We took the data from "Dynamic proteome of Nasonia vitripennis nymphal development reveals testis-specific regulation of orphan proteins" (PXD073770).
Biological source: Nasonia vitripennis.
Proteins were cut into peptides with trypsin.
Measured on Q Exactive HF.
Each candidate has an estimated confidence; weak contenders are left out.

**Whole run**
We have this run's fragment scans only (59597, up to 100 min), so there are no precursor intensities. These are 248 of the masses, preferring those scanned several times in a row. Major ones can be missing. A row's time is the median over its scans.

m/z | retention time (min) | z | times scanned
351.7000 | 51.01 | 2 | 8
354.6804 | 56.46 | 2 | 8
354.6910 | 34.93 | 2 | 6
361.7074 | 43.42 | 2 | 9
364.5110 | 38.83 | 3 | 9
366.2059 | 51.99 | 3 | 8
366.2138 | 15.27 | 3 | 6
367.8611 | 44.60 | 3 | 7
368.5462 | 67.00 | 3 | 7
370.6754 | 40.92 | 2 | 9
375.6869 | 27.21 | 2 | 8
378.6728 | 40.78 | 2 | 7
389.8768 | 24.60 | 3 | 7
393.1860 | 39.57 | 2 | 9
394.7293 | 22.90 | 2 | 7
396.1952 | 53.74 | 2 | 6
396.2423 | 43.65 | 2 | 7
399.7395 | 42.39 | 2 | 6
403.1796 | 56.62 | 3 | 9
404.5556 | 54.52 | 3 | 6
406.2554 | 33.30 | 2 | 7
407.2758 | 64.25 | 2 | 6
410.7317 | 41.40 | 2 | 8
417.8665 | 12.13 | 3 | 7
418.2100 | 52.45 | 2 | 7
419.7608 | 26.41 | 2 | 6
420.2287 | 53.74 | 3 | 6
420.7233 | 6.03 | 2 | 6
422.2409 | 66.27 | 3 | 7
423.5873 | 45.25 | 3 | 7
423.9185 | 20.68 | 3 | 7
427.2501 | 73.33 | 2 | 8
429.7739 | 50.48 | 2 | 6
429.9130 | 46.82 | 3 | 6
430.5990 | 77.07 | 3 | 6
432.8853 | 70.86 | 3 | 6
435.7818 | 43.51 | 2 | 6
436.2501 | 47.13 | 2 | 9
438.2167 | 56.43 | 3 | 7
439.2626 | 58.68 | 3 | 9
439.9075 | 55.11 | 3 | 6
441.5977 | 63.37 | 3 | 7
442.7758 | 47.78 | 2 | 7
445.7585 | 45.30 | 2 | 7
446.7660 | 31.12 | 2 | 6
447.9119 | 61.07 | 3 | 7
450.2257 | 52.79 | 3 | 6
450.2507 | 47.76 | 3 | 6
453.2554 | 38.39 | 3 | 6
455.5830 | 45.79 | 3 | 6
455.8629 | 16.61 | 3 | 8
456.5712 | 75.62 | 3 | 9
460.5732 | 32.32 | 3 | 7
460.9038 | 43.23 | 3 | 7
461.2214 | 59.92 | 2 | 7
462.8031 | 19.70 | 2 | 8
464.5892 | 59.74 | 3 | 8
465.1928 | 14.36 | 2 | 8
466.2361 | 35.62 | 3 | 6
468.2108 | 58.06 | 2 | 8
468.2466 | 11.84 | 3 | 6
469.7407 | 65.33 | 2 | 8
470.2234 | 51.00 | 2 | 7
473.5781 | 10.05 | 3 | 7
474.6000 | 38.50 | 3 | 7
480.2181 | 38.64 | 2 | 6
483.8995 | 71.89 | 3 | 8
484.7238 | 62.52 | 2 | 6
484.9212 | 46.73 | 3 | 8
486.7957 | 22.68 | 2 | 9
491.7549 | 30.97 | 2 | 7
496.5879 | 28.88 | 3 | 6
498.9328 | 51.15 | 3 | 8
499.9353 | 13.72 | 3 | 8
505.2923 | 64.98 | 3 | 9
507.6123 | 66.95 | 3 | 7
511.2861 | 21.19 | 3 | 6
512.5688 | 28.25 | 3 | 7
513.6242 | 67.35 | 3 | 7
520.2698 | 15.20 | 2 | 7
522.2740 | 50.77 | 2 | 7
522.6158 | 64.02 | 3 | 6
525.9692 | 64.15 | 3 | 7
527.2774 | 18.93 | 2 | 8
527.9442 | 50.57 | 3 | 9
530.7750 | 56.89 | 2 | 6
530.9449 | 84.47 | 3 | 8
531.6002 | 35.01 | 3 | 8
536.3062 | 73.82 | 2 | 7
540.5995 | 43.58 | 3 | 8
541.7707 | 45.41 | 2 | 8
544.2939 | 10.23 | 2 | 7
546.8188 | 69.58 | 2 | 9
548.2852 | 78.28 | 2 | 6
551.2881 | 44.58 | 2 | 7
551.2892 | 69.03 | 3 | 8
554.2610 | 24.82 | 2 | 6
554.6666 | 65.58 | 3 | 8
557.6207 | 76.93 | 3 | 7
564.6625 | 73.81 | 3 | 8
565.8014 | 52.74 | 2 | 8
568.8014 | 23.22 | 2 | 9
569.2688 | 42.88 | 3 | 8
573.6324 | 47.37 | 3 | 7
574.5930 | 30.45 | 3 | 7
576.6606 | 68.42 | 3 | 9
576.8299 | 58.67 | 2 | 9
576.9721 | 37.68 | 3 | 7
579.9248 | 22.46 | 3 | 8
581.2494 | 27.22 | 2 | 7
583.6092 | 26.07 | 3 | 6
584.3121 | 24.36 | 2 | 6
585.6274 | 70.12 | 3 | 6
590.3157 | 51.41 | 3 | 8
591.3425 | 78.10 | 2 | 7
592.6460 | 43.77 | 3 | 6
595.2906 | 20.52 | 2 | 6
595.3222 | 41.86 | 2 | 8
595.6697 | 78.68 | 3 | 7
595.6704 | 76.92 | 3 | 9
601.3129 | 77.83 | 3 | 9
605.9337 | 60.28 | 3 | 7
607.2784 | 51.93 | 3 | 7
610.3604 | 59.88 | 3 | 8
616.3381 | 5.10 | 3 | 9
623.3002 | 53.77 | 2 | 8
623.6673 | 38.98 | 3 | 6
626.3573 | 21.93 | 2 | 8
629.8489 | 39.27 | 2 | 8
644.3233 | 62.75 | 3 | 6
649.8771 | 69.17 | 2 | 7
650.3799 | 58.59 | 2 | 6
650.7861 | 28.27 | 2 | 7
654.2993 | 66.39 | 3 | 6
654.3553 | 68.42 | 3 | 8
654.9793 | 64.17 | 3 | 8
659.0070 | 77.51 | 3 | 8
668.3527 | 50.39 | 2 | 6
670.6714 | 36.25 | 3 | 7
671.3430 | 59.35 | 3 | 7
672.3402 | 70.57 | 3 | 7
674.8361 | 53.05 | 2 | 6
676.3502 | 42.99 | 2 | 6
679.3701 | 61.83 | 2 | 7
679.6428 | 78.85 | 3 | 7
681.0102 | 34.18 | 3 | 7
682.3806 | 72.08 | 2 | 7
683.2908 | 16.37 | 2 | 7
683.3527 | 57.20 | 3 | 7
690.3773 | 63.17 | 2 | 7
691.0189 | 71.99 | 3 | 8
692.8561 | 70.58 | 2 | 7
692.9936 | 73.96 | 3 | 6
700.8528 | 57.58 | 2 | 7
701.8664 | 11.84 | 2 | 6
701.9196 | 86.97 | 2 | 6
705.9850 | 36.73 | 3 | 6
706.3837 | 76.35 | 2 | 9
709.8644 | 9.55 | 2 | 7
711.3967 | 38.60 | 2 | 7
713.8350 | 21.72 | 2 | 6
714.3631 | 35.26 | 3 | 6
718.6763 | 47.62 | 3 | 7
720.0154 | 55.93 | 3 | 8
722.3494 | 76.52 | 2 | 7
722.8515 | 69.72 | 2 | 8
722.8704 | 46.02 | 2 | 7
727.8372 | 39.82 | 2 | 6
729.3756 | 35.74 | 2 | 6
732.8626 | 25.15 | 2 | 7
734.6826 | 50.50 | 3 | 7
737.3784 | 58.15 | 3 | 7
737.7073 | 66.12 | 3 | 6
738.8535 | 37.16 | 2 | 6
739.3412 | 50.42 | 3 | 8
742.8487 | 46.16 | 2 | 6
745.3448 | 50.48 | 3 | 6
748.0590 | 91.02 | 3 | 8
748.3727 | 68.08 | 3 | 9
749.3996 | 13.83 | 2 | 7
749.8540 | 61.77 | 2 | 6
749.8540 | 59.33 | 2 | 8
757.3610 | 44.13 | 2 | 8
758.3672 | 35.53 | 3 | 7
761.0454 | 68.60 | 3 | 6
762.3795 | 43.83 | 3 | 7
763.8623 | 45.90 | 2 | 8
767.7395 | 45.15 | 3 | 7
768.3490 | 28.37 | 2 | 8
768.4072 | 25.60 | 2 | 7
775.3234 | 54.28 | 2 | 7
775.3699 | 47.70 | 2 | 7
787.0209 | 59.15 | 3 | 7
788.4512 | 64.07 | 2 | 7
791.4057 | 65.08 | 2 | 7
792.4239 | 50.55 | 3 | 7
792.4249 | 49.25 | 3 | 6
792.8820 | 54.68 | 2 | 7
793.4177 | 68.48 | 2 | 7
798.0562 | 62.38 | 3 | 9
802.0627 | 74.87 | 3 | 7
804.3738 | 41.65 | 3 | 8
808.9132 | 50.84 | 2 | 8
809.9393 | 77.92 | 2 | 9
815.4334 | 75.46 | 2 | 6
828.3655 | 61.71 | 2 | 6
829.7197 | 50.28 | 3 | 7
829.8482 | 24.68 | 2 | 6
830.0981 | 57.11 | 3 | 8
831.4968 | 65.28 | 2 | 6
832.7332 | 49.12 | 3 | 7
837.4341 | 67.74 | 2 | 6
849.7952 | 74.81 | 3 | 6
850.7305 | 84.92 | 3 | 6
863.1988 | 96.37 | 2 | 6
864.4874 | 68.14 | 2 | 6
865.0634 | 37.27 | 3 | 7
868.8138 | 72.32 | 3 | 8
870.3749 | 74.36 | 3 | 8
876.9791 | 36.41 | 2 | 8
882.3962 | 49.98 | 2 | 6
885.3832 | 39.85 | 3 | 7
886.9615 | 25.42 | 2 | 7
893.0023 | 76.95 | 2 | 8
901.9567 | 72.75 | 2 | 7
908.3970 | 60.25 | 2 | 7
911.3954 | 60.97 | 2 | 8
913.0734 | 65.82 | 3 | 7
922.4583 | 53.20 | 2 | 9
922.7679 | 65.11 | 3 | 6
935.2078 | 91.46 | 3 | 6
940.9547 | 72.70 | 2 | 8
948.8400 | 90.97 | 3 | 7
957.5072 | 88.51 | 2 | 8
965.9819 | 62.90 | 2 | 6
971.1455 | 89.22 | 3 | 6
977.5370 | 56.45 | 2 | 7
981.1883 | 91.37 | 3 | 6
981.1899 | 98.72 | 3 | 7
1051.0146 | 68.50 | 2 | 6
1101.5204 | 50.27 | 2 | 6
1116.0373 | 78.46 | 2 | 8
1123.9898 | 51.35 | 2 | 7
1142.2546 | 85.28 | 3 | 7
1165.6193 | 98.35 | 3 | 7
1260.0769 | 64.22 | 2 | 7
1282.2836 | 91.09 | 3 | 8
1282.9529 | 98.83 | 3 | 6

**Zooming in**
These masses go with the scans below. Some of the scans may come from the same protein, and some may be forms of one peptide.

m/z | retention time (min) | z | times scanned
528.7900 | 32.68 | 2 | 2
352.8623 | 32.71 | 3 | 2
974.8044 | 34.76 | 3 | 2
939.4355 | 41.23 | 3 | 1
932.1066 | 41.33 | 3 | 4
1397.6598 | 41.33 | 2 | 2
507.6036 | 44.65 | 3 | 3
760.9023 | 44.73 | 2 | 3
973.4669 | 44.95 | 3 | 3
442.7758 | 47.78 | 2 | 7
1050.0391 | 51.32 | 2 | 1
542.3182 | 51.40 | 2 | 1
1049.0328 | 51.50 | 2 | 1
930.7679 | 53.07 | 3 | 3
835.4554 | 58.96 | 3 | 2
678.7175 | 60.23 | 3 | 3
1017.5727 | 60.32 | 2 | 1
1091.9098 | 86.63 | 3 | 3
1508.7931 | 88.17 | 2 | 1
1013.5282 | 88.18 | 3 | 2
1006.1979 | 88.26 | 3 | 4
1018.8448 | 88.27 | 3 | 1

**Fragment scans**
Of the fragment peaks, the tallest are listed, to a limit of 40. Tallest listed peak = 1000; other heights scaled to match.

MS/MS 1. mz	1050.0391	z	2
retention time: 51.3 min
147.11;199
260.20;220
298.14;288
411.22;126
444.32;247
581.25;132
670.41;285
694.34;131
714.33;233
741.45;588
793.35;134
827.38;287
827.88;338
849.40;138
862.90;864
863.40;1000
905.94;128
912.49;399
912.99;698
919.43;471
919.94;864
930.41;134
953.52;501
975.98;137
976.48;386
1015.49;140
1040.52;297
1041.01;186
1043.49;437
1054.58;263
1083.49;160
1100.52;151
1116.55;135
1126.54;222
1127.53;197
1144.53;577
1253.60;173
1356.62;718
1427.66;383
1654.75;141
Putative peptide: SADFRSEHITPDAPEAIIK isolated at M+2 - firm
From: Lipocalin/cytosolic fatty-acid binding domain-containing protein (A0A7M6UFL2)
Peak identities: 863.40 = b16²⁺+i, 862.90 = b16²⁺, 919.94 = b17²⁺+i, 1356.62 = b12, 912.99 = y16²⁺+i, 741.45 = y7, 1144.53 = b10, 953.52 = y9, 919.43 = b17²⁺, 1043.49 = b9, 912.49 = y16²⁺, 976.48 = b18²⁺+i, 1427.66 = b13, 827.88 = b15²⁺+i, 1040.52 = precursor-NH3²⁺, 298.14 = internal-APE, 827.38 = b15²⁺, 670.41 = y6, 1054.58 = y10, 444.32 = y4, 714.33 = b13²⁺, 1126.54 = b10-H2O, 260.20 = y2, 147.11 = y1, 1015.49 = a9, 975.98 = b18²⁺, 793.35 = b7, 930.41 = b8, 581.25 = internal-PDAPEA, 411.22 = internal-PEAI

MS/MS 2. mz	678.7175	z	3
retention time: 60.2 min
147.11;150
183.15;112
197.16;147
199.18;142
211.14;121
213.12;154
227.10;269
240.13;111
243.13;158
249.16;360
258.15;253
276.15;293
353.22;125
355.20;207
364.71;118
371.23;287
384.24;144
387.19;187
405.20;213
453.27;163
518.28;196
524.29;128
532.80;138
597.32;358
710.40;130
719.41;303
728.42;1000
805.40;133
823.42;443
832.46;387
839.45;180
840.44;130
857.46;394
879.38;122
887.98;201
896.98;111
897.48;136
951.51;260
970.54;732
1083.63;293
Putative peptide: KIEPEPEKIIEPIIEEK - firm
From: Lipocalin/cytosolic fatty-acid binding domain-containing protein (A0A7M6UFL2)
Peak identities: 728.42 = y6, 970.54 = y8, 823.42 = b7, 857.46 = y7, 832.46 = y14²⁺, 597.32 = b5, 719.41 = y12²⁺, 1083.63 = y9, 276.15 = y2, 371.23 = b3, 227.10 = internal-EP, 951.51 = b8, 258.15 = y2-H2O, 405.20 = y3, 355.20 = internal-PEK, 887.98 = y15-H2O²⁺, 518.28 = y4, 387.19 = y3-H2O, 839.45 = y7-H2O, 453.27 = internal-IIEP, 243.13 = internal-IE, 147.11 = y1, 532.80 = b9²⁺, 897.48 = y15²⁺+i, 805.40 = b7-H2O, 710.40 = y6-H2O, 840.44 = y7-NH3, 524.29 = b9-NH3²⁺, 353.22 = b3-H2O, 211.14 = internal-PI, 364.71 = y6²⁺, 183.15 = internal-PI-CO, 896.98 = y15²⁺

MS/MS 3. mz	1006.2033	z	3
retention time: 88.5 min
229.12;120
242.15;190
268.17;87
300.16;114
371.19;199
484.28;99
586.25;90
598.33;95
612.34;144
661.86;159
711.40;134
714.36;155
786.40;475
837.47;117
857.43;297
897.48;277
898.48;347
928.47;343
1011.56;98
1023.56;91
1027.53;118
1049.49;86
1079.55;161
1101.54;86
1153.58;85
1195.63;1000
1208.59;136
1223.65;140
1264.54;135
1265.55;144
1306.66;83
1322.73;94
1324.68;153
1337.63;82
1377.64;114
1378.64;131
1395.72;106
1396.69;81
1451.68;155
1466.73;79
Putative peptide: LQEITEPIVEAVVEAAEPAVAAPEENAVK - good
From: Lipocalin/cytosolic fatty-acid binding domain-containing protein (A0A7M6UFL2)
Peak identities: 1195.63 = y12, 786.40 = y7, 928.47 = y9, 857.43 = y8, 897.48 = y18²⁺, 371.19 = b3, 242.15 = b2, 714.36 = b6, 1324.68 = y13, 1223.65 = b11, 229.12 = internal-VE, 1027.53 = y10, 300.16 = internal-VEA, 1395.72 = y14, 484.28 = b4, 598.33 = y12²⁺, 1322.73 = b12, 1023.56 = b9, 268.17 = internal-PAV, 1306.66 = y13-H2O, 1466.73 = y15

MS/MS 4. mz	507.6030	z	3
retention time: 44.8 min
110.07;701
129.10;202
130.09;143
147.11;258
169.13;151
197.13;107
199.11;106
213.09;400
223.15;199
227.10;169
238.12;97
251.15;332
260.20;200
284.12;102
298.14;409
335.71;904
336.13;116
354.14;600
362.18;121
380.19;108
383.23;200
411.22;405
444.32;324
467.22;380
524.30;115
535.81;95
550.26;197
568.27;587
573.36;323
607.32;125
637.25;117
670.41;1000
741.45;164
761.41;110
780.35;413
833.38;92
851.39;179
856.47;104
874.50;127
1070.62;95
Putative peptide: SEHITPDAPEAIIK - firm
From: Lipocalin/cytosolic fatty-acid binding domain-containing protein (A0A7M6UFL2)
Peak identities: 670.41 = y6, 335.71 = y6²⁺, 110.07 = Imm-H, 354.14 = b3, 568.27 = b5, 780.35 = b7, 298.14 = internal-APE, 411.22 = internal-PEAI, 213.09 = internal-PD, 467.22 = b4, 251.15 = internal-HI, 444.32 = y4, 573.36 = y5, 147.11 = y1, 129.10 = y1-H2O, 260.20 = y2, 223.15 = internal-HI-CO, 550.26 = b5-H2O, 851.39 = b8, 227.10 = internal-PE, 741.45 = y7, 130.09 = y1-NH3, 362.18 = internal-EHI-H2O, 336.13 = b3-H2O, 524.30 = internal-PEAII, 380.19 = internal-EHI, 199.11 = internal-TP, 856.47 = y8, 284.12 = internal-PDA, 833.38 = b8-H2O

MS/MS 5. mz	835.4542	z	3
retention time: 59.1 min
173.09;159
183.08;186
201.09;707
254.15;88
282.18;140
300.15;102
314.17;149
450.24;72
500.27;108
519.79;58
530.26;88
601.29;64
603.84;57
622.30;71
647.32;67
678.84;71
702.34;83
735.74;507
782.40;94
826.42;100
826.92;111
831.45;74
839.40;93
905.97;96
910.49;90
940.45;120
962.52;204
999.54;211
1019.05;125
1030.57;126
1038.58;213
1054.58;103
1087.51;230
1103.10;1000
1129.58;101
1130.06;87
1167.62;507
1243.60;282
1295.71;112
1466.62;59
Putative peptide: EAVPAILEEEKKPAPAAIIEEEK - firm
From: Lipocalin/cytosolic fatty-acid binding domain-containing protein (A0A7M6UFL2)
Peak identities: 1103.10 = y20²⁺, 201.09 = b2, 1167.62 = y11, 735.74 = y20³⁺, 999.54 = y9, 962.52 = y17²⁺, 183.08 = b2-H2O, 173.09 = a2, 282.18 = internal-PAI, 1019.05 = y18²⁺, 1295.71 = y12, 500.27 = y9²⁺, 1054.58 = y19²⁺, 300.15 = b3, 905.97 = y16²⁺, 831.45 = y7, 450.24 = b5-H2O, 647.32 = y5

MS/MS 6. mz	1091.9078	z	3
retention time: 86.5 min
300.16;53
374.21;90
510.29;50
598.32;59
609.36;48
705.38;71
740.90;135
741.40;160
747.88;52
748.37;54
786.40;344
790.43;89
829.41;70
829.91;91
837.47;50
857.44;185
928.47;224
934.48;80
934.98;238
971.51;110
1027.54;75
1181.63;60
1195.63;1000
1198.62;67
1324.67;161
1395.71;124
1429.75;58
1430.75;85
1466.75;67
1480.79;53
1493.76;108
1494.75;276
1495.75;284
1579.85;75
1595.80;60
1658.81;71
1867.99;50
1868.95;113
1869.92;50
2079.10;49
Relative to scan 3, the neutral mass is about 257.11 Da heavier. Shared peaks include that scan's y8, y9, y10, y12, y12²⁺, y13, y14 and y15. Moved by the same mass: that scan's b4 to 741.40 (b6 here), b11 to 1480.79 (b13 here), b12 to 1579.85 (b14 here).
Putative peptide: EKLQEITEPIVEAVVEAAEPAVAAPEENAVK - firm
From: Lipocalin/cytosolic fatty-acid binding domain-containing protein (A0A7M6UFL2)
Peak identities: 1195.63 = y12, 786.40 = y7, 928.47 = y9, 857.44 = y8, 1324.67 = y13, 741.40 = b6, 740.90 = b13²⁺, 1395.71 = y14, 971.51 = b8, 790.43 = b14²⁺, 1579.85 = b14, 1027.54 = y10, 705.38 = b12²⁺, 1466.75 = y15, 1595.80 = y16, 1181.63 = b10, 598.32 = y12²⁺, 300.16 = internal-VEA, 1480.79 = b13, 510.29 = internal-PIVEA, 2079.10 = b19, 609.36 = internal-PIVEAV

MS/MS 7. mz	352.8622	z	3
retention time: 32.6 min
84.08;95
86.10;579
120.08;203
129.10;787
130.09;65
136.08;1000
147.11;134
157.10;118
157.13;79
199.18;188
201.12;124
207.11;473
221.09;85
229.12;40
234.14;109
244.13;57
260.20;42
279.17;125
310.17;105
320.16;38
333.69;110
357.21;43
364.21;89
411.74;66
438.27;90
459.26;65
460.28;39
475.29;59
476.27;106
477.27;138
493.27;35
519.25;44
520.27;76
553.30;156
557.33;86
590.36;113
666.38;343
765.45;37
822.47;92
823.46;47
Putative peptide: AYGVLDKYK - firm
From: Lipocalin/cytosolic fatty-acid binding domain-containing protein (A0A7M6UFL2)
Peak identities: 136.08 = Imm-Y, 129.10 = y1-H2O, 86.10 = Imm-L/I, 207.11 = a2, 666.38 = y5, 553.30 = y4, 147.11 = y1, 201.12 = internal-LD-CO, 157.10 = internal-GV, 333.69 = y5²⁺, 310.17 = y2, 84.08 = Imm-K-NH3, 822.47 = y7, 438.27 = y3, 221.09 = internal-YG, 520.27 = internal-LDKY, 411.74 = y7²⁺, 130.09 = y1-NH3, 244.13 = internal-DK, 357.21 = internal-LDK, 229.12 = internal-LD, 320.16 = internal-YGV, 765.45 = y6, 493.27 = y8²⁺

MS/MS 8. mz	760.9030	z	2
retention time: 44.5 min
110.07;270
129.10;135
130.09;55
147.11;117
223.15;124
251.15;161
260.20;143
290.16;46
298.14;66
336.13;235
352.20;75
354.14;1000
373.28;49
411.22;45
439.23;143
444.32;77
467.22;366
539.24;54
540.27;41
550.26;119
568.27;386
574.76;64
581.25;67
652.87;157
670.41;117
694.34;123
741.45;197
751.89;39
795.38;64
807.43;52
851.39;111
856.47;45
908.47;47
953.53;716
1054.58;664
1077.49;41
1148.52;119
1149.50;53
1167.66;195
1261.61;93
Same neutral mass as scan 4, in a different charge state and at about the same time. Shared peaks include that scan's b5, b8, y1, y2, y4, y6, y7 and y8.
Putative peptide: SEHITPDAPEAIIK - firm
From: Lipocalin/cytosolic fatty-acid binding domain-containing protein (A0A7M6UFL2)
Peak identities: 354.14 = b3, 953.53 = y9, 1054.58 = y10, 568.27 = b5, 467.22 = b4, 110.07 = Imm-H, 336.13 = b3-H2O, 741.45 = y7, 1167.66 = y11, 251.15 = internal-HI, 652.87 = y12²⁺, 260.20 = y2, 439.23 = a4, 129.10 = y1-H2O, 223.15 = internal-HI-CO, 1148.52 = b11, 550.26 = b5-H2O, 147.11 = y1, 670.41 = y6, 851.39 = b8, 1261.61 = b12, 444.32 = y4, 352.20 = internal-HIT, 581.25 = internal-PDAPEA, 298.14 = internal-APE, 574.76 = b11²⁺, 130.09 = y1-NH3, 539.24 = b10²⁺, 373.28 = y3, 856.47 = y8, 411.22 = internal-PEAI, 1077.49 = b10, 751.89 = precursor-H2O²⁺

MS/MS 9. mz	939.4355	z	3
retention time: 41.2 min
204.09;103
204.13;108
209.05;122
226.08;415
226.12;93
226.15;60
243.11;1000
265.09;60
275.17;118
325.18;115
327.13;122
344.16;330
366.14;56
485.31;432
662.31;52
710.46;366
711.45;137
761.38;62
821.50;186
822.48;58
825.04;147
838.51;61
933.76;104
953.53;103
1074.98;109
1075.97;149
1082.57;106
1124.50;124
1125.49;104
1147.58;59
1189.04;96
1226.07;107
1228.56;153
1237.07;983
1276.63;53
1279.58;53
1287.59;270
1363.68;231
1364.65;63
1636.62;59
Putative peptide: NQTPQVAEAEEEQEEEDQPKPLAGK and a sodium ion in place of a proton (+21.982 Da), position not fixed by the fragments - tentative
From: Lipocalin/cytosolic fatty-acid binding domain-containing protein (A0A7M6UFL2), if the peptide is right
Peak identities: 243.11 = b2, 1237.07 = y22²⁺, 485.31 = y5, 226.08 = b2-NH3, 710.46 = y7, 344.16 = b3, 1287.59 = y23²⁺, 821.50 = y8-NH3, 1228.56 = y22-NH3²⁺, 825.04 = y22³⁺, 1124.50 = y20²⁺, 327.13 = b3-NH3, 275.17 = y3, 325.18 = internal-PQV, 1074.98 = y19²⁺, 204.13 = y2, 1082.57 = y10, 933.76 = precursor-NH3³⁺, 953.53 = y9, 226.12 = internal-PQ, 838.51 = y8, 226.15 = internal-PK, 662.31 = y12-NH3²⁺

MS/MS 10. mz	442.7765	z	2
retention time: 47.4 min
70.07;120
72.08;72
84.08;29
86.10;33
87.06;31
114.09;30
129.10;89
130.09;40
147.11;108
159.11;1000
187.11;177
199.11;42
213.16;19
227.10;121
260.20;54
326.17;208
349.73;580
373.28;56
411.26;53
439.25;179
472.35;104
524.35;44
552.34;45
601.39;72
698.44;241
Putative peptide: SVPEVILK - firm
From: Lipocalin/cytosolic fatty-acid binding domain-containing protein (A0A7M6UFL2)
Peak identities: 159.11 = a2, 349.73 = y6²⁺, 698.44 = y6, 326.17 = internal-VPE, 439.25 = internal-PEVI, 187.11 = b2, 227.10 = internal-PE, 70.07 = Imm-P, 147.11 = y1, 472.35 = y4, 129.10 = y1-H2O, 601.39 = y5, 72.08 = Imm-V, 373.28 = y3, 260.20 = y2, 552.34 = internal-PEVIL, 199.11 = internal-PE-CO, 130.09 = y1-NH3, 86.10 = Imm-L/I, 84.08 = Imm-K-NH3, 213.16 = internal-VI

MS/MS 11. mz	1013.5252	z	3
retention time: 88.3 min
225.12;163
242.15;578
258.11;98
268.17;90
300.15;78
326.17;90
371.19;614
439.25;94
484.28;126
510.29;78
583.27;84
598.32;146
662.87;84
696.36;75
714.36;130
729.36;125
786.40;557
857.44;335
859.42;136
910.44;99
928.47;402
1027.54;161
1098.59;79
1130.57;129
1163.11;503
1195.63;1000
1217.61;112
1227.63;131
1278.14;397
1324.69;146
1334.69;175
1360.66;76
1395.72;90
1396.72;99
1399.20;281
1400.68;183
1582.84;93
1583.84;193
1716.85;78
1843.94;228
Putative peptide: LQEITEPIVEAVVEAAEPAVAAPEENAVK + a sodium ion in place of a proton (+21.982 Da) (site open) - tentative
From: Lipocalin/cytosolic fatty-acid binding domain-containing protein (A0A7M6UFL2), if the peptide is right
Peak identities: 1195.63 = y12, 371.19 = b3, 242.15 = b2, 786.40 = y7, 1163.11 = y23²⁺, 928.47 = y9, 1278.14 = y25²⁺, 857.44 = y8, 1399.20 = y27²⁺, 1843.94 = b17, 1334.69 = y26²⁺, 225.12 = b2-NH3, 1027.54 = y10, 598.32 = y12²⁺, 1227.63 = y24²⁺, 714.36 = b6, 484.28 = b4, 1396.72 = y14+i, 258.11 = internal-QE, 439.25 = internal-EPIV, 268.17 = internal-PAV, 1395.72 = y14, 1098.59 = y11, 300.15 = internal-VEA, 696.36 = b6-H2O

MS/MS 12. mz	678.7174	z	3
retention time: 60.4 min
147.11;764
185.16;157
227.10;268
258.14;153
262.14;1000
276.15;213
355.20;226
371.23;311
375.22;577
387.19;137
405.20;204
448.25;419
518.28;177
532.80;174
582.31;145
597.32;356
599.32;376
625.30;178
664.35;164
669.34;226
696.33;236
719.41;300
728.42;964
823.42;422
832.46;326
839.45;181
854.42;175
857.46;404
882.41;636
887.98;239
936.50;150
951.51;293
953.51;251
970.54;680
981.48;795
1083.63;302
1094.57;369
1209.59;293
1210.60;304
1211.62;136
Same precursor as scan 2 and at about the same time. Recurring here: scan 2's y3, y4, y6, y7, y8, y9, y12²⁺ and y14²⁺.
Putative peptide: KIEPEPEKIIEPIIEEK - firm
From: Lipocalin/cytosolic fatty-acid binding domain-containing protein (A0A7M6UFL2)
Peak identities: 728.42 = y6, 147.11 = y1, 970.54 = y8, 823.42 = b7, 857.46 = y7, 597.32 = b5, 832.46 = y14²⁺, 371.23 = b3, 1083.63 = y9, 719.41 = y12²⁺, 951.51 = b8, 227.10 = internal-EP, 887.98 = y15-H2O²⁺, 355.20 = internal-PEK, 276.15 = y2, 405.20 = y3, 839.45 = y7-H2O, 518.28 = y4, 532.80 = b9²⁺, 258.14 = y2-H2O, 582.31 = internal-PIIEE, 387.19 = y3-H2O

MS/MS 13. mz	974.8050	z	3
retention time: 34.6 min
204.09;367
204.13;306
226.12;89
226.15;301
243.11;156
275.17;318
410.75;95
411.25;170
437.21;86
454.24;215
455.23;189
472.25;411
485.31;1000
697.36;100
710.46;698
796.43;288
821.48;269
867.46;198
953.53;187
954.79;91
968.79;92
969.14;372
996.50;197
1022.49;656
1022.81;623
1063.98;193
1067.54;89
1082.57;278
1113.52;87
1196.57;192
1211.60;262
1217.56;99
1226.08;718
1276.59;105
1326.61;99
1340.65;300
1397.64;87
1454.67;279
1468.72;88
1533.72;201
Putative peptide: KNQTPQVAEAEEEQEEEDQPKPLAGK - firm
From: Lipocalin/cytosolic fatty-acid binding domain-containing protein (A0A7M6UFL2)
Peak identities: 485.31 = y5, 1226.08 = y22²⁺, 710.46 = y7, 472.25 = b4, 969.14 = precursor-NH3³⁺, 275.17 = y3, 204.13 = y2, 226.15 = internal-PK, 1340.65 = y12, 796.43 = b7, 1454.67 = b13, 1082.57 = y10, 821.48 = y8-NH3, 1211.60 = y11, 454.24 = b4-H2O, 867.46 = b8, 996.50 = b9, 1063.98 = y19²⁺, 1196.57 = b11, 455.23 = b4-NH3, 953.53 = y9, 411.25 = y8-NH3²⁺, 1276.59 = y23²⁺, 697.36 = b6, 1217.56 = y22-NH3²⁺, 968.79 = precursor-H2O³⁺, 1067.54 = b10, 226.12 = b2-NH3, 1468.72 = y13, 1113.52 = y20²⁺, 1397.64 = y25²⁺

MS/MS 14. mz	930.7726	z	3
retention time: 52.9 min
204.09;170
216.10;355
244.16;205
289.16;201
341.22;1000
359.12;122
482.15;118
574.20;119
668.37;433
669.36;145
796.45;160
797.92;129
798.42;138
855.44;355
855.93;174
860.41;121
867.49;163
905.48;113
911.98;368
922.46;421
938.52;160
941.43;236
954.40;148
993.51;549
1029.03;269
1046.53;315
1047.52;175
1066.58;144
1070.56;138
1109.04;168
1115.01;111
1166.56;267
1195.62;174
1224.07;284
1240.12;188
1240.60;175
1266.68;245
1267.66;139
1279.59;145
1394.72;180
Putative peptide: TNQDDC(cam)AYLDSLQAEQAAKPTEPPK - firm
From: Lipocalin/cytosolic fatty-acid binding domain-containing protein (A0A7M6UFL2)
Peak identities: 341.22 = y3, 993.51 = y18²⁺, 668.37 = y6, 911.98 = y17²⁺, 216.10 = b2, 855.44 = y16²⁺, 1224.07 = y22²⁺, 1029.03 = y19²⁺, 1166.56 = y21²⁺, 1266.68 = y12, 244.16 = y2, 1394.72 = y13, 1195.62 = y11, 1109.04 = y20²⁺, 867.49 = y8, 938.52 = y9, 796.45 = y7, 1279.59 = y23-NH3²⁺, 1066.58 = y10, 798.42 = y15²⁺+i, 797.92 = y15²⁺, 359.12 = internal-QDD, 574.20 = b5

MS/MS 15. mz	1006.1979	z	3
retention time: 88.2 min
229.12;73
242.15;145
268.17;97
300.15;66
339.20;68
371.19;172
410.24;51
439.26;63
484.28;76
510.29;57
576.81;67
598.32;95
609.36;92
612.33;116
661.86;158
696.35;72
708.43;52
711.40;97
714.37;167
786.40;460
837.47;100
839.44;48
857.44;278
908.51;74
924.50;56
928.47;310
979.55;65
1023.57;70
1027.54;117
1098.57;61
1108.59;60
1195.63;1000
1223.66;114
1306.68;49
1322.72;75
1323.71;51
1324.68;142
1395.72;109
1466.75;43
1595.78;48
The same precursor as scan 3 and at about the same time. Shared peaks include scan 3's y8, y9, y10, y12, y12²⁺, y13, y14 and y15.
Putative peptide: LQEITEPIVEAVVEAAEPAVAAPEENAVK - firm
From: Lipocalin/cytosolic fatty-acid binding domain-containing protein (A0A7M6UFL2)
Peak identities: 1195.63 = y12, 786.40 = y7, 928.47 = y9, 857.44 = y8, 371.19 = b3, 714.37 = b6, 242.15 = b2, 1324.68 = y13, 1027.54 = y10, 1223.66 = b11, 1395.72 = y14, 268.17 = internal-PAV, 598.32 = y12²⁺, 609.36 = internal-PIVEAV, 484.28 = b4, 1322.72 = b12, 229.12 = internal-VE, 696.35 = b6-H2O, 1023.57 = b9, 339.20 = internal-PAVA, 300.15 = internal-VEA, 439.26 = internal-EPIV, 1098.57 = y11, 510.29 = internal-PIVEA, 924.50 = b8, 1323.71 = y26²⁺, 410.24 = internal-PAVAA, 1306.68 = y13-H2O, 1595.78 = y16, 1466.75 = y15

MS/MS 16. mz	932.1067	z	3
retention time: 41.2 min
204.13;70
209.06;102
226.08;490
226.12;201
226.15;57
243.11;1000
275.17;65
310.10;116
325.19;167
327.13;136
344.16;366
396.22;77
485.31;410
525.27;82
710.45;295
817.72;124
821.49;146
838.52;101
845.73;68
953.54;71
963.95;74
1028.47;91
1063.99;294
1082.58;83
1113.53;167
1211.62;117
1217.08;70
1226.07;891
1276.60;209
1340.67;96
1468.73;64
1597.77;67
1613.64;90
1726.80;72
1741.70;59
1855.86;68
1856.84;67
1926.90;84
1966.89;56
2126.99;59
Against scan 13, the neutral mass is about 128.09 Da lighter. Recurring here: that scan's y10, y11, y12, y13, y19²⁺, y20²⁺, y22²⁺ and y23²⁺. Shifted by that mass: scan 13's b4 to 344.16 (b3 here).
Putative peptide: NQTPQVAEAEEEQEEEDQPKPLAGK - firm
From: Lipocalin/cytosolic fatty-acid binding domain-containing protein (A0A7M6UFL2)
Peak identities: 243.11 = b2, 1226.07 = y22²⁺, 226.08 = b2-NH3, 485.31 = y5, 344.16 = b3, 710.45 = y7, 1063.99 = y19²⁺, 1276.60 = y23²⁺, 226.12 = internal-PQ, 325.19 = internal-PQV, 1113.53 = y20²⁺, 821.49 = y8-NH3, 327.13 = b3-NH3, 817.72 = y22³⁺, 1211.62 = y11, 838.52 = y8, 1340.67 = y12, 1028.47 = y18²⁺, 1926.90 = y17, 1082.58 = y10, 525.27 = internal-PQVAE, 396.22 = internal-PQVA, 963.95 = y17²⁺, 1726.80 = y15, 953.54 = y9, 1217.08 = y22-H2O²⁺, 204.13 = y2, 1855.86 = y16, 1597.77 = y14, 275.17 = y3, 1468.73 = y13, 2126.99 = y19, 226.15 = internal-PK

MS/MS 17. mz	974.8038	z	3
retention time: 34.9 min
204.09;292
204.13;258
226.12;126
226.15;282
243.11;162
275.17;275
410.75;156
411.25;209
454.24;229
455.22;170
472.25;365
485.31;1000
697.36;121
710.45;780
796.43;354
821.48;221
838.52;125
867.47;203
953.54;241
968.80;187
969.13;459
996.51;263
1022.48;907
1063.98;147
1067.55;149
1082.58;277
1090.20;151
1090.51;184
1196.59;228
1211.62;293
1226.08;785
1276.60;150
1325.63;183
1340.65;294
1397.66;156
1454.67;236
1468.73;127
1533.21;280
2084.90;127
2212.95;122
The same precursor as scan 13 and at about the same time. Recurring here: that scan's y9, y10, y11, y13, y19²⁺, y22²⁺, y23²⁺ and y25²⁺.
Putative peptide: KNQTPQVAEAEEEQEEEDQPKPLAGK - firm
From: Lipocalin/cytosolic fatty-acid binding domain-containing protein (A0A7M6UFL2)
Peak identities: 485.31 = y5, 1226.08 = y22²⁺, 710.45 = y7, 969.13 = precursor-NH3³⁺, 472.25 = b4, 796.43 = b7, 1211.62 = y11, 226.15 = internal-PK, 1082.58 = y10, 275.17 = y3, 996.51 = b9, 204.13 = y2, 953.54 = y9, 1454.67 = b13, 454.24 = b4-H2O, 1196.59 = b11, 821.48 = y8-NH3, 411.25 = y8-NH3²⁺, 867.47 = b8, 968.80 = precursor-H2O³⁺, 1325.63 = b12, 455.22 = b4-NH3, 243.11 = internal-NQ, 1397.66 = y25²⁺, 1276.60 = y23²⁺, 1067.55 = b10, 1063.98 = y19²⁺, 1468.73 = y13, 2084.90 = b18, 226.12 = b2-NH3, 838.52 = y8, 2212.95 = b19, 697.36 = b6

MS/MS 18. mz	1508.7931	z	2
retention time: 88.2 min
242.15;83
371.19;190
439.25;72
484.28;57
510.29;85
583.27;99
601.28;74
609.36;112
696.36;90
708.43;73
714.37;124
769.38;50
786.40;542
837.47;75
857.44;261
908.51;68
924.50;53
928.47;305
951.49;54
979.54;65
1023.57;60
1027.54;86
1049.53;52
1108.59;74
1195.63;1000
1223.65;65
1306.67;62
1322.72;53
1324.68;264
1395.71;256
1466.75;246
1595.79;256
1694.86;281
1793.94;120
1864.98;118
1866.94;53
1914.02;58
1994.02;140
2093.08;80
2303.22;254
The same neutral mass as scan 15, in a different charge state and at about the same time. Recurring here: scan 15's y8, y9, y10, y12, y13, y14, y15 and y16.
Putative peptide: LQEITEPIVEAVVEAAEPAVAAPEENAVK - firm
From: Lipocalin/cytosolic fatty-acid binding domain-containing protein (A0A7M6UFL2)
Peak identities: 1195.63 = y12, 786.40 = y7, 928.47 = y9, 1694.86 = y17, 1324.68 = y13, 857.44 = y8, 1595.79 = y16, 1395.71 = y14, 2303.22 = y23, 1466.75 = y15, 371.19 = b3, 1994.02 = y20, 714.37 = b6, 1793.94 = y18, 1864.98 = y19, 609.36 = internal-PIVEAV, 696.36 = b6-H2O, 1027.54 = y10, 510.29 = internal-PIVEA, 242.15 = b2, 2093.08 = y21, 439.25 = internal-EPIV, 1223.65 = b11, 1306.67 = y13-H2O, 1023.57 = b9, 484.28 = b4, 924.50 = b8, 1322.72 = b12

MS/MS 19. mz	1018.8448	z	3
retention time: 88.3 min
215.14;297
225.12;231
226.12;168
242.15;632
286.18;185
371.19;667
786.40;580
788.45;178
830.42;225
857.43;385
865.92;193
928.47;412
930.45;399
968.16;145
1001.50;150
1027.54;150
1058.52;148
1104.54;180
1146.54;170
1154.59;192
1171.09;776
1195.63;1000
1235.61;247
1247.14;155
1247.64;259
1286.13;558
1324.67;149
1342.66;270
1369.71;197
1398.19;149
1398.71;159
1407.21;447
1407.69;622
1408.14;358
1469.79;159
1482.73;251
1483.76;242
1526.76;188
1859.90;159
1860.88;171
Putative peptide: LQEITEPIVEAVVEAAEPAVAAPEENAVK plus a calcium ion in place of two protons (+37.947 Da), site not determined - tentative
From: Lipocalin/cytosolic fatty-acid binding domain-containing protein (A0A7M6UFL2), if the peptide is right
Peak identities: 1195.63 = y12, 1171.09 = y23²⁺, 371.19 = b3, 242.15 = b2, 786.40 = y7, 1286.13 = y25²⁺, 928.47 = y9, 857.43 = y8, 215.14 = internal-IT, 1342.66 = y26²⁺, 1235.61 = y24²⁺, 225.12 = b2-NH3, 1859.90 = b17, 1027.54 = y10, 1398.19 = y27-H2O²⁺, 1324.67 = y13

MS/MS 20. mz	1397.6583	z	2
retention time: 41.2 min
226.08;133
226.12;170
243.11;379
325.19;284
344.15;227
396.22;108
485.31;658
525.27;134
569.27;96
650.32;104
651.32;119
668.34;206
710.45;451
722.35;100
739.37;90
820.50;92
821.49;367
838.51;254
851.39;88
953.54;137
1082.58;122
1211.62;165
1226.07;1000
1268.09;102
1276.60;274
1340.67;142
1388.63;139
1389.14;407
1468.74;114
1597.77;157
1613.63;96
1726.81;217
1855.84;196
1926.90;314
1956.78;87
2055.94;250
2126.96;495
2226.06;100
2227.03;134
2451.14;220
The same neutral mass as scan 16, in a different charge state and at about the same time. Shared peaks include that scan's y13, y14, y15, y16, y17, y19, y22²⁺ and y23²⁺.
Putative peptide: NQTPQVAEAEEEQEEEDQPKPLAGK - firm
From: Lipocalin/cytosolic fatty-acid binding domain-containing protein (A0A7M6UFL2)
Peak identities: 1226.07 = y22²⁺, 485.31 = y5, 2126.96 = y19, 710.45 = y7, 1389.14 = precursor-NH3²⁺, 243.11 = b2, 821.49 = y8-NH3, 1926.90 = y17, 325.19 = internal-PQV, 1276.60 = y23²⁺, 838.51 = y8, 2055.94 = y18, 344.15 = b3, 2451.14 = y22, 1726.81 = y15, 668.34 = b6, 1855.84 = y16, 226.12 = internal-PQ, 1211.62 = y11, 1597.77 = y14, 1340.67 = y12, 1388.63 = precursor-H2O²⁺, 953.54 = y9, 525.27 = internal-PQVAE, 226.08 = b2-NH3, 1082.58 = y10, 651.32 = b6-NH3, 1468.74 = y13, 396.22 = internal-PQVA, 650.32 = b6-H2O, 1268.09 = y23-NH3²⁺, 2226.06 = y20, 722.35 = b7-NH3, 569.27 = b5, 739.37 = b7, 851.39 = b8-NH3, 1956.78 = b17

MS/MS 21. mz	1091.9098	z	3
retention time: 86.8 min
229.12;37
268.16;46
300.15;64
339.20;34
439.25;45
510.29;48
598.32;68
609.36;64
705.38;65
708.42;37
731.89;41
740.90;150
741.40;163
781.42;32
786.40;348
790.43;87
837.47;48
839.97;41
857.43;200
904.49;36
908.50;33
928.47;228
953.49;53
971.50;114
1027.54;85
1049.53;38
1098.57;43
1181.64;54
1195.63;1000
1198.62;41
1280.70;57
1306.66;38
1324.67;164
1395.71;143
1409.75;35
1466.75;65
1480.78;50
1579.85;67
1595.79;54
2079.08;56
The same precursor as scan 6 and at about the same time. Recurring here: scan 6's y9, y10, y12, y12²⁺, y13, y14, y15 and y16.
Putative peptide: EKLQEITEPIVEAVVEAAEPAVAAPEENAVK - firm
From: Lipocalin/cytosolic fatty-acid binding domain-containing protein (A0A7M6UFL2)
Peak identities: 1195.63 = y12, 786.40 = y7, 928.47 = y9, 857.43 = y8, 1324.67 = y13, 741.40 = b13²⁺+i, 740.90 = b13²⁺, 1395.71 = y14, 971.50 = b8, 790.43 = b14²⁺, 1027.54 = y10, 598.32 = y12²⁺, 1579.85 = b14, 705.38 = b12²⁺, 1466.75 = y15, 300.15 = internal-VEA, 609.36 = internal-PIVEAV, 1280.70 = b11, 2079.08 = b19, 1595.79 = y16, 1181.64 = b10, 953.49 = b8-H2O, 1480.78 = b13, 510.29 = internal-PIVEA, 268.16 = internal-PAV, 439.25 = internal-EPIV, 1098.57 = y11, 839.97 = b15²⁺, 731.89 = b13-H2O²⁺, 1306.66 = y13-H2O, 229.12 = internal-VE, 904.49 = b16²⁺, 1409.75 = b12, 339.20 = internal-PAVA, 781.42 = b14-H2O²⁺

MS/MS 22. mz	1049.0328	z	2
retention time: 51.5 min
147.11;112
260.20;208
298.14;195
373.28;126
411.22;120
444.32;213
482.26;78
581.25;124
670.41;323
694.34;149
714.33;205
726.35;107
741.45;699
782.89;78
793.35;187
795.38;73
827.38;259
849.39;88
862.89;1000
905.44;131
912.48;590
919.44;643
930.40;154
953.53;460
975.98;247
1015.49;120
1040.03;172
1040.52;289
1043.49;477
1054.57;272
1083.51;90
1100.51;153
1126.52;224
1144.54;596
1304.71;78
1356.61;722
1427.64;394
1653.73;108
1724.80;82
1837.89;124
Compared with scan 8, this peptide measures about 576.26 Da heavier. Recurring here: that scan's y1, y2, y3, y4, y6, y7, y9 and y10. Shifted by that mass: that scan's b3 to 930.40 (b8 here), b4 to 1043.49 (b9 here), b5 to 1144.54 (b10 here), b8 to 1427.64 (b13 here), b10 to 1653.73 (b15 here).
Putative peptide: SADFRSEHITPDAPEAIIK - firm
From: Lipocalin/cytosolic fatty-acid binding domain-containing protein (A0A7M6UFL2)
Peak identities: 862.89 = b16²⁺, 1356.61 = b12, 741.45 = y7, 919.44 = b17²⁺, 1144.54 = b10, 912.48 = y16²⁺, 1043.49 = b9, 953.53 = y9, 1427.64 = b13, 670.41 = y6, 1040.52 = precursor-NH3²⁺, 1054.57 = y10, 827.38 = b15²⁺, 975.98 = b18²⁺, 1126.52 = b10-H2O, 444.32 = y4, 260.20 = y2, 714.33 = b13²⁺, 298.14 = internal-APE, 793.35 = b7, 1040.03 = precursor-H2O²⁺, 930.40 = b8, 373.28 = y3, 581.25 = internal-PDAPEA, 1015.49 = a9, 411.22 = internal-PEAI, 147.11 = y1, 1653.73 = b15, 1304.71 = y12

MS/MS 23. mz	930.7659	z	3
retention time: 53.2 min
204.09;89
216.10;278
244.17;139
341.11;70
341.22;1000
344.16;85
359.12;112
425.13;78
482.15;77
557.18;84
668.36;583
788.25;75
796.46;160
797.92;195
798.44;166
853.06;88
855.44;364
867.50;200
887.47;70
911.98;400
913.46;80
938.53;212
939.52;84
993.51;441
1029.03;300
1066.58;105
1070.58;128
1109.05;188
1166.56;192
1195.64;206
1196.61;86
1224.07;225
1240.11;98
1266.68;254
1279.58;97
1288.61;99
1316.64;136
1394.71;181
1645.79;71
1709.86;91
Same precursor as scan 14 and at about the same time. Recurring here: scan 14's y15²⁺, y16²⁺, y17²⁺, y18²⁺, y19²⁺, y20²⁺, y21²⁺ and y22²⁺.
Putative peptide: TNQDDC(cam)AYLDSLQAEQAAKPTEPPK - firm
From: Lipocalin/cytosolic fatty-acid binding domain-containing protein (A0A7M6UFL2)
Peak identities: 341.22 = y3, 668.36 = y6, 993.51 = y18²⁺, 911.98 = y17²⁺, 855.44 = y16²⁺, 1029.03 = y19²⁺, 216.10 = b2, 1266.68 = y12, 1224.07 = y22²⁺, 938.53 = y9, 1195.64 = y11, 867.50 = y8, 797.92 = y15²⁺, 1166.56 = y21²⁺, 1109.05 = y20²⁺, 1394.71 = y13, 796.46 = y7, 244.17 = y2, 359.12 = internal-QDD, 1066.58 = y10, 1279.58 = y23-NH3²⁺, 1709.86 = y16, 344.16 = b3, 557.18 = b5-NH3, 788.25 = b7-NH3

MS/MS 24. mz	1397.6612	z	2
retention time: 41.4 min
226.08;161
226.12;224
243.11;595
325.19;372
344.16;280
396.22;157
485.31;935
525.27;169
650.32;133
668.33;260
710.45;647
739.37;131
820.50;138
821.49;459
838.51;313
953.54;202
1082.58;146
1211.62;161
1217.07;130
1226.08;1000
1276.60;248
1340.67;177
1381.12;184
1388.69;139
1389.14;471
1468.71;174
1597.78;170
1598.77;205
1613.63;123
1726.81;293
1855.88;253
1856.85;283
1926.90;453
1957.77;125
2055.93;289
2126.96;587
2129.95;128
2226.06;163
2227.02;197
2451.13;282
The same precursor as scan 20 and at about the same time. Recurring here: scan 20's y16, y17, y18, y19, y20, y22, y22²⁺ and y23²⁺.
Putative peptide: NQTPQVAEAEEEQEEEDQPKPLAGK - firm
From: Lipocalin/cytosolic fatty-acid binding domain-containing protein (A0A7M6UFL2)
Peak identities: 1226.08 = y22²⁺, 485.31 = y5, 710.45 = y7, 243.11 = b2, 2126.96 = y19, 1389.14 = precursor-NH3²⁺, 821.49 = y8-NH3, 1926.90 = y17, 325.19 = internal-PQV, 838.51 = y8, 1726.81 = y15, 2055.93 = y18, 2451.13 = y22, 344.16 = b3, 668.33 = b6, 1855.88 = y16, 1276.60 = y23²⁺, 226.12 = internal-PQ, 953.54 = y9, 1340.67 = y12, 1468.71 = y13, 1597.78 = y14, 525.27 = internal-PQVAE, 2226.06 = y20, 226.08 = b2-NH3, 1211.62 = y11, 396.22 = internal-PQVA, 1082.58 = y10, 650.32 = b6-H2O, 739.37 = b7, 1217.07 = y22-H2O²⁺

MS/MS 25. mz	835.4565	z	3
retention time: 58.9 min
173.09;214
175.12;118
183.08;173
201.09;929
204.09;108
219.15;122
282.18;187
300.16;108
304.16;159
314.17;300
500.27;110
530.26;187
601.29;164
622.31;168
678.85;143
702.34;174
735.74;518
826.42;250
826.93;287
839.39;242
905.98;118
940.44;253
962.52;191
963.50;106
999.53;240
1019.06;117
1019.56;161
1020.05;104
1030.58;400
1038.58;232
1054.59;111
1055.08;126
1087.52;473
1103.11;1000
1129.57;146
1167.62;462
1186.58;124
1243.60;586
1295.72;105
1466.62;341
Same precursor as scan 5 and at about the same time. Recurring here: scan 5's y9²⁺, y11, y12, y16²⁺, y17²⁺, y18²⁺, y20²⁺ and y20³⁺.
Putative peptide: EAVPAILEEEKKPAPAAIIEEEK - good
From: Lipocalin/cytosolic fatty-acid binding domain-containing protein (A0A7M6UFL2)
Peak identities: 1103.11 = y20²⁺, 201.09 = b2, 735.74 = y20³⁺, 1167.62 = y11, 999.53 = y9, 173.09 = a2, 962.52 = y17²⁺, 282.18 = internal-PAI, 183.08 = b2-H2O, 1019.56 = y18²⁺+i, 905.98 = y16²⁺, 1019.06 = y18²⁺, 500.27 = y9²⁺, 300.16 = b3, 1295.72 = y12

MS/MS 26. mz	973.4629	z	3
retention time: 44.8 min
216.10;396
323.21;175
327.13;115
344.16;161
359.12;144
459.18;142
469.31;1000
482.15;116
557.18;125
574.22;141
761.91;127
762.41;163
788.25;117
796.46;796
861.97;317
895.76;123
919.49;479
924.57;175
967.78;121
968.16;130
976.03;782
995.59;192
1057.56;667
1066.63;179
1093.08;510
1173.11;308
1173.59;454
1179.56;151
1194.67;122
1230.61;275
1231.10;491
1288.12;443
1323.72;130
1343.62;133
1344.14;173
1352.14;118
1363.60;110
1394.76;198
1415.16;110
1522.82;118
Relative to scan 14, the neutral mass is about 128.07 Da heavier. Shared peaks include that scan's b2. Shifted by that mass, divided by the ion's charge: scan 14's y6 to 796.46 (y7 here), y10 to 1194.67 (y11 here), y12 to 1394.76 (y13 here), y13 to 1522.82 (y14 here), y15²⁺ to 861.97 (y16²⁺ here).
Putative peptide: TNQDDC(cam)AYLDSLQAEQAAKPTEPPKK - firm
From: Lipocalin/cytosolic fatty-acid binding domain-containing protein (A0A7M6UFL2)
Peak identities: 469.31 = y4, 796.46 = y7, 976.03 = y18²⁺, 1057.56 = y19²⁺, 1093.08 = y20²⁺, 1231.10 = y22²⁺+i, 919.49 = y17²⁺, 1288.12 = y23²⁺, 216.10 = b2, 861.97 = y16²⁺, 1173.11 = y21²⁺, 1230.61 = y22²⁺, 1394.76 = y13, 995.59 = y9, 1066.63 = y10, 323.21 = internal-PPK, 762.41 = y14²⁺+i, 344.16 = b3, 359.12 = internal-QDD, 459.18 = b4, 574.22 = b5, 1343.62 = y24-NH3²⁺, 1323.72 = y12, 761.91 = y14²⁺, 557.18 = b5-NH3, 1194.67 = y11, 967.78 = precursor-NH3³⁺, 1522.82 = y14, 1352.14 = y24²⁺, 788.25 = b7-NH3, 327.13 = b3-NH3

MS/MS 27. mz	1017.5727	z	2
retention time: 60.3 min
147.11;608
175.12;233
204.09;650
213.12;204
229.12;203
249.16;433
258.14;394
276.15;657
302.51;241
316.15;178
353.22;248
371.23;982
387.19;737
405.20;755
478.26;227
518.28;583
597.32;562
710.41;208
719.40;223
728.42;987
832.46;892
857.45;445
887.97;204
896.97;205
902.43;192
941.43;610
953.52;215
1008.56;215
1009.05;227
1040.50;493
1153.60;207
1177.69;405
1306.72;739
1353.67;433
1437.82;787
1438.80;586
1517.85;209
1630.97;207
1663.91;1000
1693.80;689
Same neutral mass as scan 2, in a different charge state and at about the same time. The peaks in common include that scan's y2, y3, y4, y6, y7, y12²⁺, y14²⁺ and y15²⁺.
Putative peptide: KIEPEPEKIIEPIIEEK - firm
From: Lipocalin/cytosolic fatty-acid binding domain-containing protein (A0A7M6UFL2)
Peak identities: 1663.91 = y14, 728.42 = y6, 371.23 = b3, 832.46 = y14²⁺, 1437.82 = y12, 405.20 = y3, 1306.72 = b11, 387.19 = y3-H2O, 276.15 = y2, 147.11 = y1, 518.28 = y4, 597.32 = b5, 857.45 = y7, 1177.69 = b10, 258.14 = y2-H2O, 353.22 = b3-H2O, 1009.05 = precursor-NH3²⁺, 719.40 = y12²⁺, 953.52 = y16²⁺, 1008.56 = precursor-H2O²⁺, 710.41 = y6-H2O, 896.97 = y15²⁺, 887.97 = y15-H2O²⁺

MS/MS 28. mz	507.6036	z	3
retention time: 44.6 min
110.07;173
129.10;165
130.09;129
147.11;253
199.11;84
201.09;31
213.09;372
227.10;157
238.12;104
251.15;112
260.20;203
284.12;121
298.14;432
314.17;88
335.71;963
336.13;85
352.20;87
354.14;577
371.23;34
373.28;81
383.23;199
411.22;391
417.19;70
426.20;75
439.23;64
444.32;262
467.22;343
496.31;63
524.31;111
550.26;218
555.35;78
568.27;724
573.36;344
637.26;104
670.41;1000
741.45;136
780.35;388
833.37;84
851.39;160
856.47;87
The same precursor as scan 4 and at about the same time. The peaks in common include that scan's y1, y2, y4, y5, y6, y6²⁺, y7 and y8.
Putative peptide: SEHITPDAPEAIIK - firm
From: Lipocalin/cytosolic fatty-acid binding domain-containing protein (A0A7M6UFL2)
Peak identities: 670.41 = y6, 335.71 = y6²⁺, 568.27 = b5, 354.14 = b3, 298.14 = internal-APE, 411.22 = internal-PEAI, 780.35 = b7, 213.09 = internal-PD, 573.36 = y5, 467.22 = b4, 444.32 = y4, 147.11 = y1, 550.26 = b5-H2O, 260.20 = y2, 110.07 = Imm-H, 129.10 = y1-H2O, 851.39 = b8, 227.10 = internal-PE, 741.45 = y7, 130.09 = y1-NH3, 284.12 = internal-PDA, 251.15 = internal-HI, 314.17 = internal-EAI, 352.20 = internal-HIT, 856.47 = y8, 336.13 = b3-H2O, 199.11 = internal-TP, 833.37 = b8-H2O, 373.28 = y3, 555.35 = y5-H2O, 426.20 = b8²⁺, 417.19 = b8-H2O²⁺, 439.23 = a4, 371.23 = y7²⁺, 201.09 = internal-EA

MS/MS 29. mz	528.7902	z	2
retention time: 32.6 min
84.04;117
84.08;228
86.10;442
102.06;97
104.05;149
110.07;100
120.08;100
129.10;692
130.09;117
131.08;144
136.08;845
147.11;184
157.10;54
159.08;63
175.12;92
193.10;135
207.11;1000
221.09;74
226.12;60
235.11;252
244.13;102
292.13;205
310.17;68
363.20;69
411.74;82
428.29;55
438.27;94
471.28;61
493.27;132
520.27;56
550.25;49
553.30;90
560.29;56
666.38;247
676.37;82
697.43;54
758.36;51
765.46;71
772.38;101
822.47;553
The same neutral mass as scan 7, at another charge and at about the same time. Recurring here: that scan's y2, y3, y4, y5, y6, y7, y7²⁺ and y8²⁺.
Putative peptide: AYGVLDKYK - firm
From: Lipocalin/cytosolic fatty-acid binding domain-containing protein (A0A7M6UFL2)
Peak identities: 207.11 = a2, 136.08 = Imm-Y, 129.10 = y1-H2O, 822.47 = y7, 86.10 = Imm-L/I, 235.11 = b2, 666.38 = y5, 84.08 = Imm-K-NH3, 292.13 = b3, 147.11 = y1, 193.10 = internal-YG-CO, 493.27 = y8²⁺, 130.09 = y1-NH3, 244.13 = internal-DK, 438.27 = y3, 553.30 = y4, 411.74 = y7²⁺, 221.09 = internal-YG, 765.46 = y6, 310.17 = y2, 520.27 = precursor-NH3²⁺, 157.10 = internal-GV

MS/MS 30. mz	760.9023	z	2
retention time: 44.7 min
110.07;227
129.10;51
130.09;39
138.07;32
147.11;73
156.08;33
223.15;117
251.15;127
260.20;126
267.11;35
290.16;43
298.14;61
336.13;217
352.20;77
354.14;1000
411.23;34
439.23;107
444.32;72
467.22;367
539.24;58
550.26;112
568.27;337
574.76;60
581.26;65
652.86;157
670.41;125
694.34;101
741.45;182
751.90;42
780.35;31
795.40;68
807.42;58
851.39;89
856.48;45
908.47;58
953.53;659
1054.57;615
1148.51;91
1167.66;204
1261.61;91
Same neutral mass as scan 28, at another charge and at about the same time. The peaks in common include scan 28's b7, b8, y1, y2, y4, y6, y7 and y8.
Putative peptide: SEHITPDAPEAIIK - firm
From: Lipocalin/cytosolic fatty-acid binding domain-containing protein (A0A7M6UFL2)
Peak identities: 354.14 = b3, 953.53 = y9, 1054.57 = y10, 467.22 = b4, 568.27 = b5, 110.07 = Imm-H, 336.13 = b3-H2O, 1167.66 = y11, 741.45 = y7, 652.86 = y12²⁺, 251.15 = internal-HI, 260.20 = y2, 670.41 = y6, 223.15 = internal-HI-CO, 550.26 = b5-H2O, 439.23 = a4, 1148.51 = b11, 1261.61 = b12, 851.39 = b8, 352.20 = internal-HIT, 147.11 = y1, 444.32 = y4, 581.26 = internal-PDAPEA, 298.14 = internal-APE, 574.76 = b11²⁺, 539.24 = b10²⁺, 129.10 = y1-H2O, 856.48 = y8, 751.90 = precursor-H2O²⁺, 130.09 = y1-NH3, 267.11 = internal-EH, 780.35 = b7

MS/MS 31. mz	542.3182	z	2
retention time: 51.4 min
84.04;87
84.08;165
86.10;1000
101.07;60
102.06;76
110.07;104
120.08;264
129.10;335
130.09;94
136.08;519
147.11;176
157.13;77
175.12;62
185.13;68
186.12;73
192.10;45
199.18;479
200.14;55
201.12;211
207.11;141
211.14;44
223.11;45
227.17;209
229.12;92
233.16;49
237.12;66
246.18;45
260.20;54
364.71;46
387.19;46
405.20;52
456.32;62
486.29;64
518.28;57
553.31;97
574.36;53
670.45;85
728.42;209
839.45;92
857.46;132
Against scan 12, this peptide measures about 950.51 Da lighter. Shared peaks include scan 12's y1, y3, y4, y6 and y7.
Putative peptide: IIEPIIEEK - firm
From: Lipocalin/cytosolic fatty-acid binding domain-containing protein (A0A7M6UFL2)
Peak identities: 86.10 = Imm-L/I, 199.18 = a2, 129.10 = y1-H2O, 227.17 = b2, 728.42 = y6, 147.11 = y1, 84.08 = Imm-K-NH3, 857.46 = y7, 130.09 = y1-NH3, 839.45 = y7-H2O, 84.04 = Imm-E-H2O, 102.06 = Imm-E, 518.28 = y4, 405.20 = y3, 364.71 = y6²⁺, 387.19 = y3-H2O, 211.14 = internal-PI

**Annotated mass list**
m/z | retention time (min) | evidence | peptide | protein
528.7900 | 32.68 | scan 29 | AYGVLDKYK | Lipocalin/cytosolic fatty-acid binding domain-containing protein (A0A7M6UFL2)
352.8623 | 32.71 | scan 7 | AYGVLDKYK | Lipocalin/cytosolic fatty-acid binding domain-containing protein (A0A7M6UFL2)
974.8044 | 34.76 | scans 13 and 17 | KNQTPQVAEAEEEQEEEDQPKPLAGK | Lipocalin/cytosolic fatty-acid binding domain-containing protein (A0A7M6UFL2)
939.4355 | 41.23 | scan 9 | NQTPQVAEAEEEQEEEDQPKPLAGK, carrying a sodium ion in place of a proton (+21.982 Da) at an undetermined site (only a guess) | Lipocalin/cytosolic fatty-acid binding domain-containing protein (A0A7M6UFL2), if the peptide is right
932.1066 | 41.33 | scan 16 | NQTPQVAEAEEEQEEEDQPKPLAGK | Lipocalin/cytosolic fatty-acid binding domain-containing protein (A0A7M6UFL2)
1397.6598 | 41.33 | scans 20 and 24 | NQTPQVAEAEEEQEEEDQPKPLAGK | Lipocalin/cytosolic fatty-acid binding domain-containing protein (A0A7M6UFL2)
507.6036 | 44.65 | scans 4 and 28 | SEHITPDAPEAIIK | Lipocalin/cytosolic fatty-acid binding domain-containing protein (A0A7M6UFL2)
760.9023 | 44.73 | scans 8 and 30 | SEHITPDAPEAIIK | Lipocalin/cytosolic fatty-acid binding domain-containing protein (A0A7M6UFL2)
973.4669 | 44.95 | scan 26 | TNQDDC(cam)AYLDSLQAEQAAKPTEPPKK | Lipocalin/cytosolic fatty-acid binding domain-containing protein (A0A7M6UFL2)
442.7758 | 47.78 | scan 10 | SVPEVILK | Lipocalin/cytosolic fatty-acid binding domain-containing protein (A0A7M6UFL2)
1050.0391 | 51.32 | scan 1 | SADFRSEHITPDAPEAIIK isolated at M+2 | Lipocalin/cytosolic fatty-acid binding domain-containing protein (A0A7M6UFL2)
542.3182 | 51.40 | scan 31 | IIEPIIEEK | Lipocalin/cytosolic fatty-acid binding domain-containing protein (A0A7M6UFL2)
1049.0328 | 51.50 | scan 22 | SADFRSEHITPDAPEAIIK | Lipocalin/cytosolic fatty-acid binding domain-containing protein (A0A7M6UFL2)
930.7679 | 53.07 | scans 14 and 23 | TNQDDC(cam)AYLDSLQAEQAAKPTEPPK | Lipocalin/cytosolic fatty-acid binding domain-containing protein (A0A7M6UFL2)
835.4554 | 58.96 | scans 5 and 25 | EAVPAILEEEKKPAPAAIIEEEK | Lipocalin/cytosolic fatty-acid binding domain-containing protein (A0A7M6UFL2)
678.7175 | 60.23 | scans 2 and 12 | KIEPEPEKIIEPIIEEK | Lipocalin/cytosolic fatty-acid binding domain-containing protein (A0A7M6UFL2)
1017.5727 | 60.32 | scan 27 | KIEPEPEKIIEPIIEEK | Lipocalin/cytosolic fatty-acid binding domain-containing protein (A0A7M6UFL2)
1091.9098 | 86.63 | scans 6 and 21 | EKLQEITEPIVEAVVEAAEPAVAAPEENAVK | Lipocalin/cytosolic fatty-acid binding domain-containing protein (A0A7M6UFL2)
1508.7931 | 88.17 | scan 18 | LQEITEPIVEAVVEAAEPAVAAPEENAVK | Lipocalin/cytosolic fatty-acid binding domain-containing protein (A0A7M6UFL2)
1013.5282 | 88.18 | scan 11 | LQEITEPIVEAVVEAAEPAVAAPEENAVK + a sodium ion in place of a proton (+21.982 Da) (site open) (only a guess) | Lipocalin/cytosolic fatty-acid binding domain-containing protein (A0A7M6UFL2), if the peptide is right
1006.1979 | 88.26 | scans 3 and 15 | LQEITEPIVEAVVEAAEPAVAAPEENAVK | Lipocalin/cytosolic fatty-acid binding domain-containing protein (A0A7M6UFL2)
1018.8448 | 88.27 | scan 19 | LQEITEPIVEAVVEAAEPAVAAPEENAVK, carrying a calcium ion in place of two protons (+37.947 Da) at an undetermined site (only a guess) | Lipocalin/cytosolic fatty-acid binding domain-containing protein (A0A7M6UFL2), if the peptide is right

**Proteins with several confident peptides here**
- Scans 1, 2, 3, 4, 5, 6, 7, 8, 10, 12, 13, 14, 15, 16, 17, 18, 20, 21, 22, 23, 24, 25, 26, 27, 28, 29, 30 and 31: 13 peptides of Lipocalin/cytosolic fatty-acid binding domain-containing protein (A0A7M6UFL2). These scans cover residues 167-175, 184-253, 263-301 and 353-392 of its 398 residues. Scans 9, 11 and 19 may belong here too.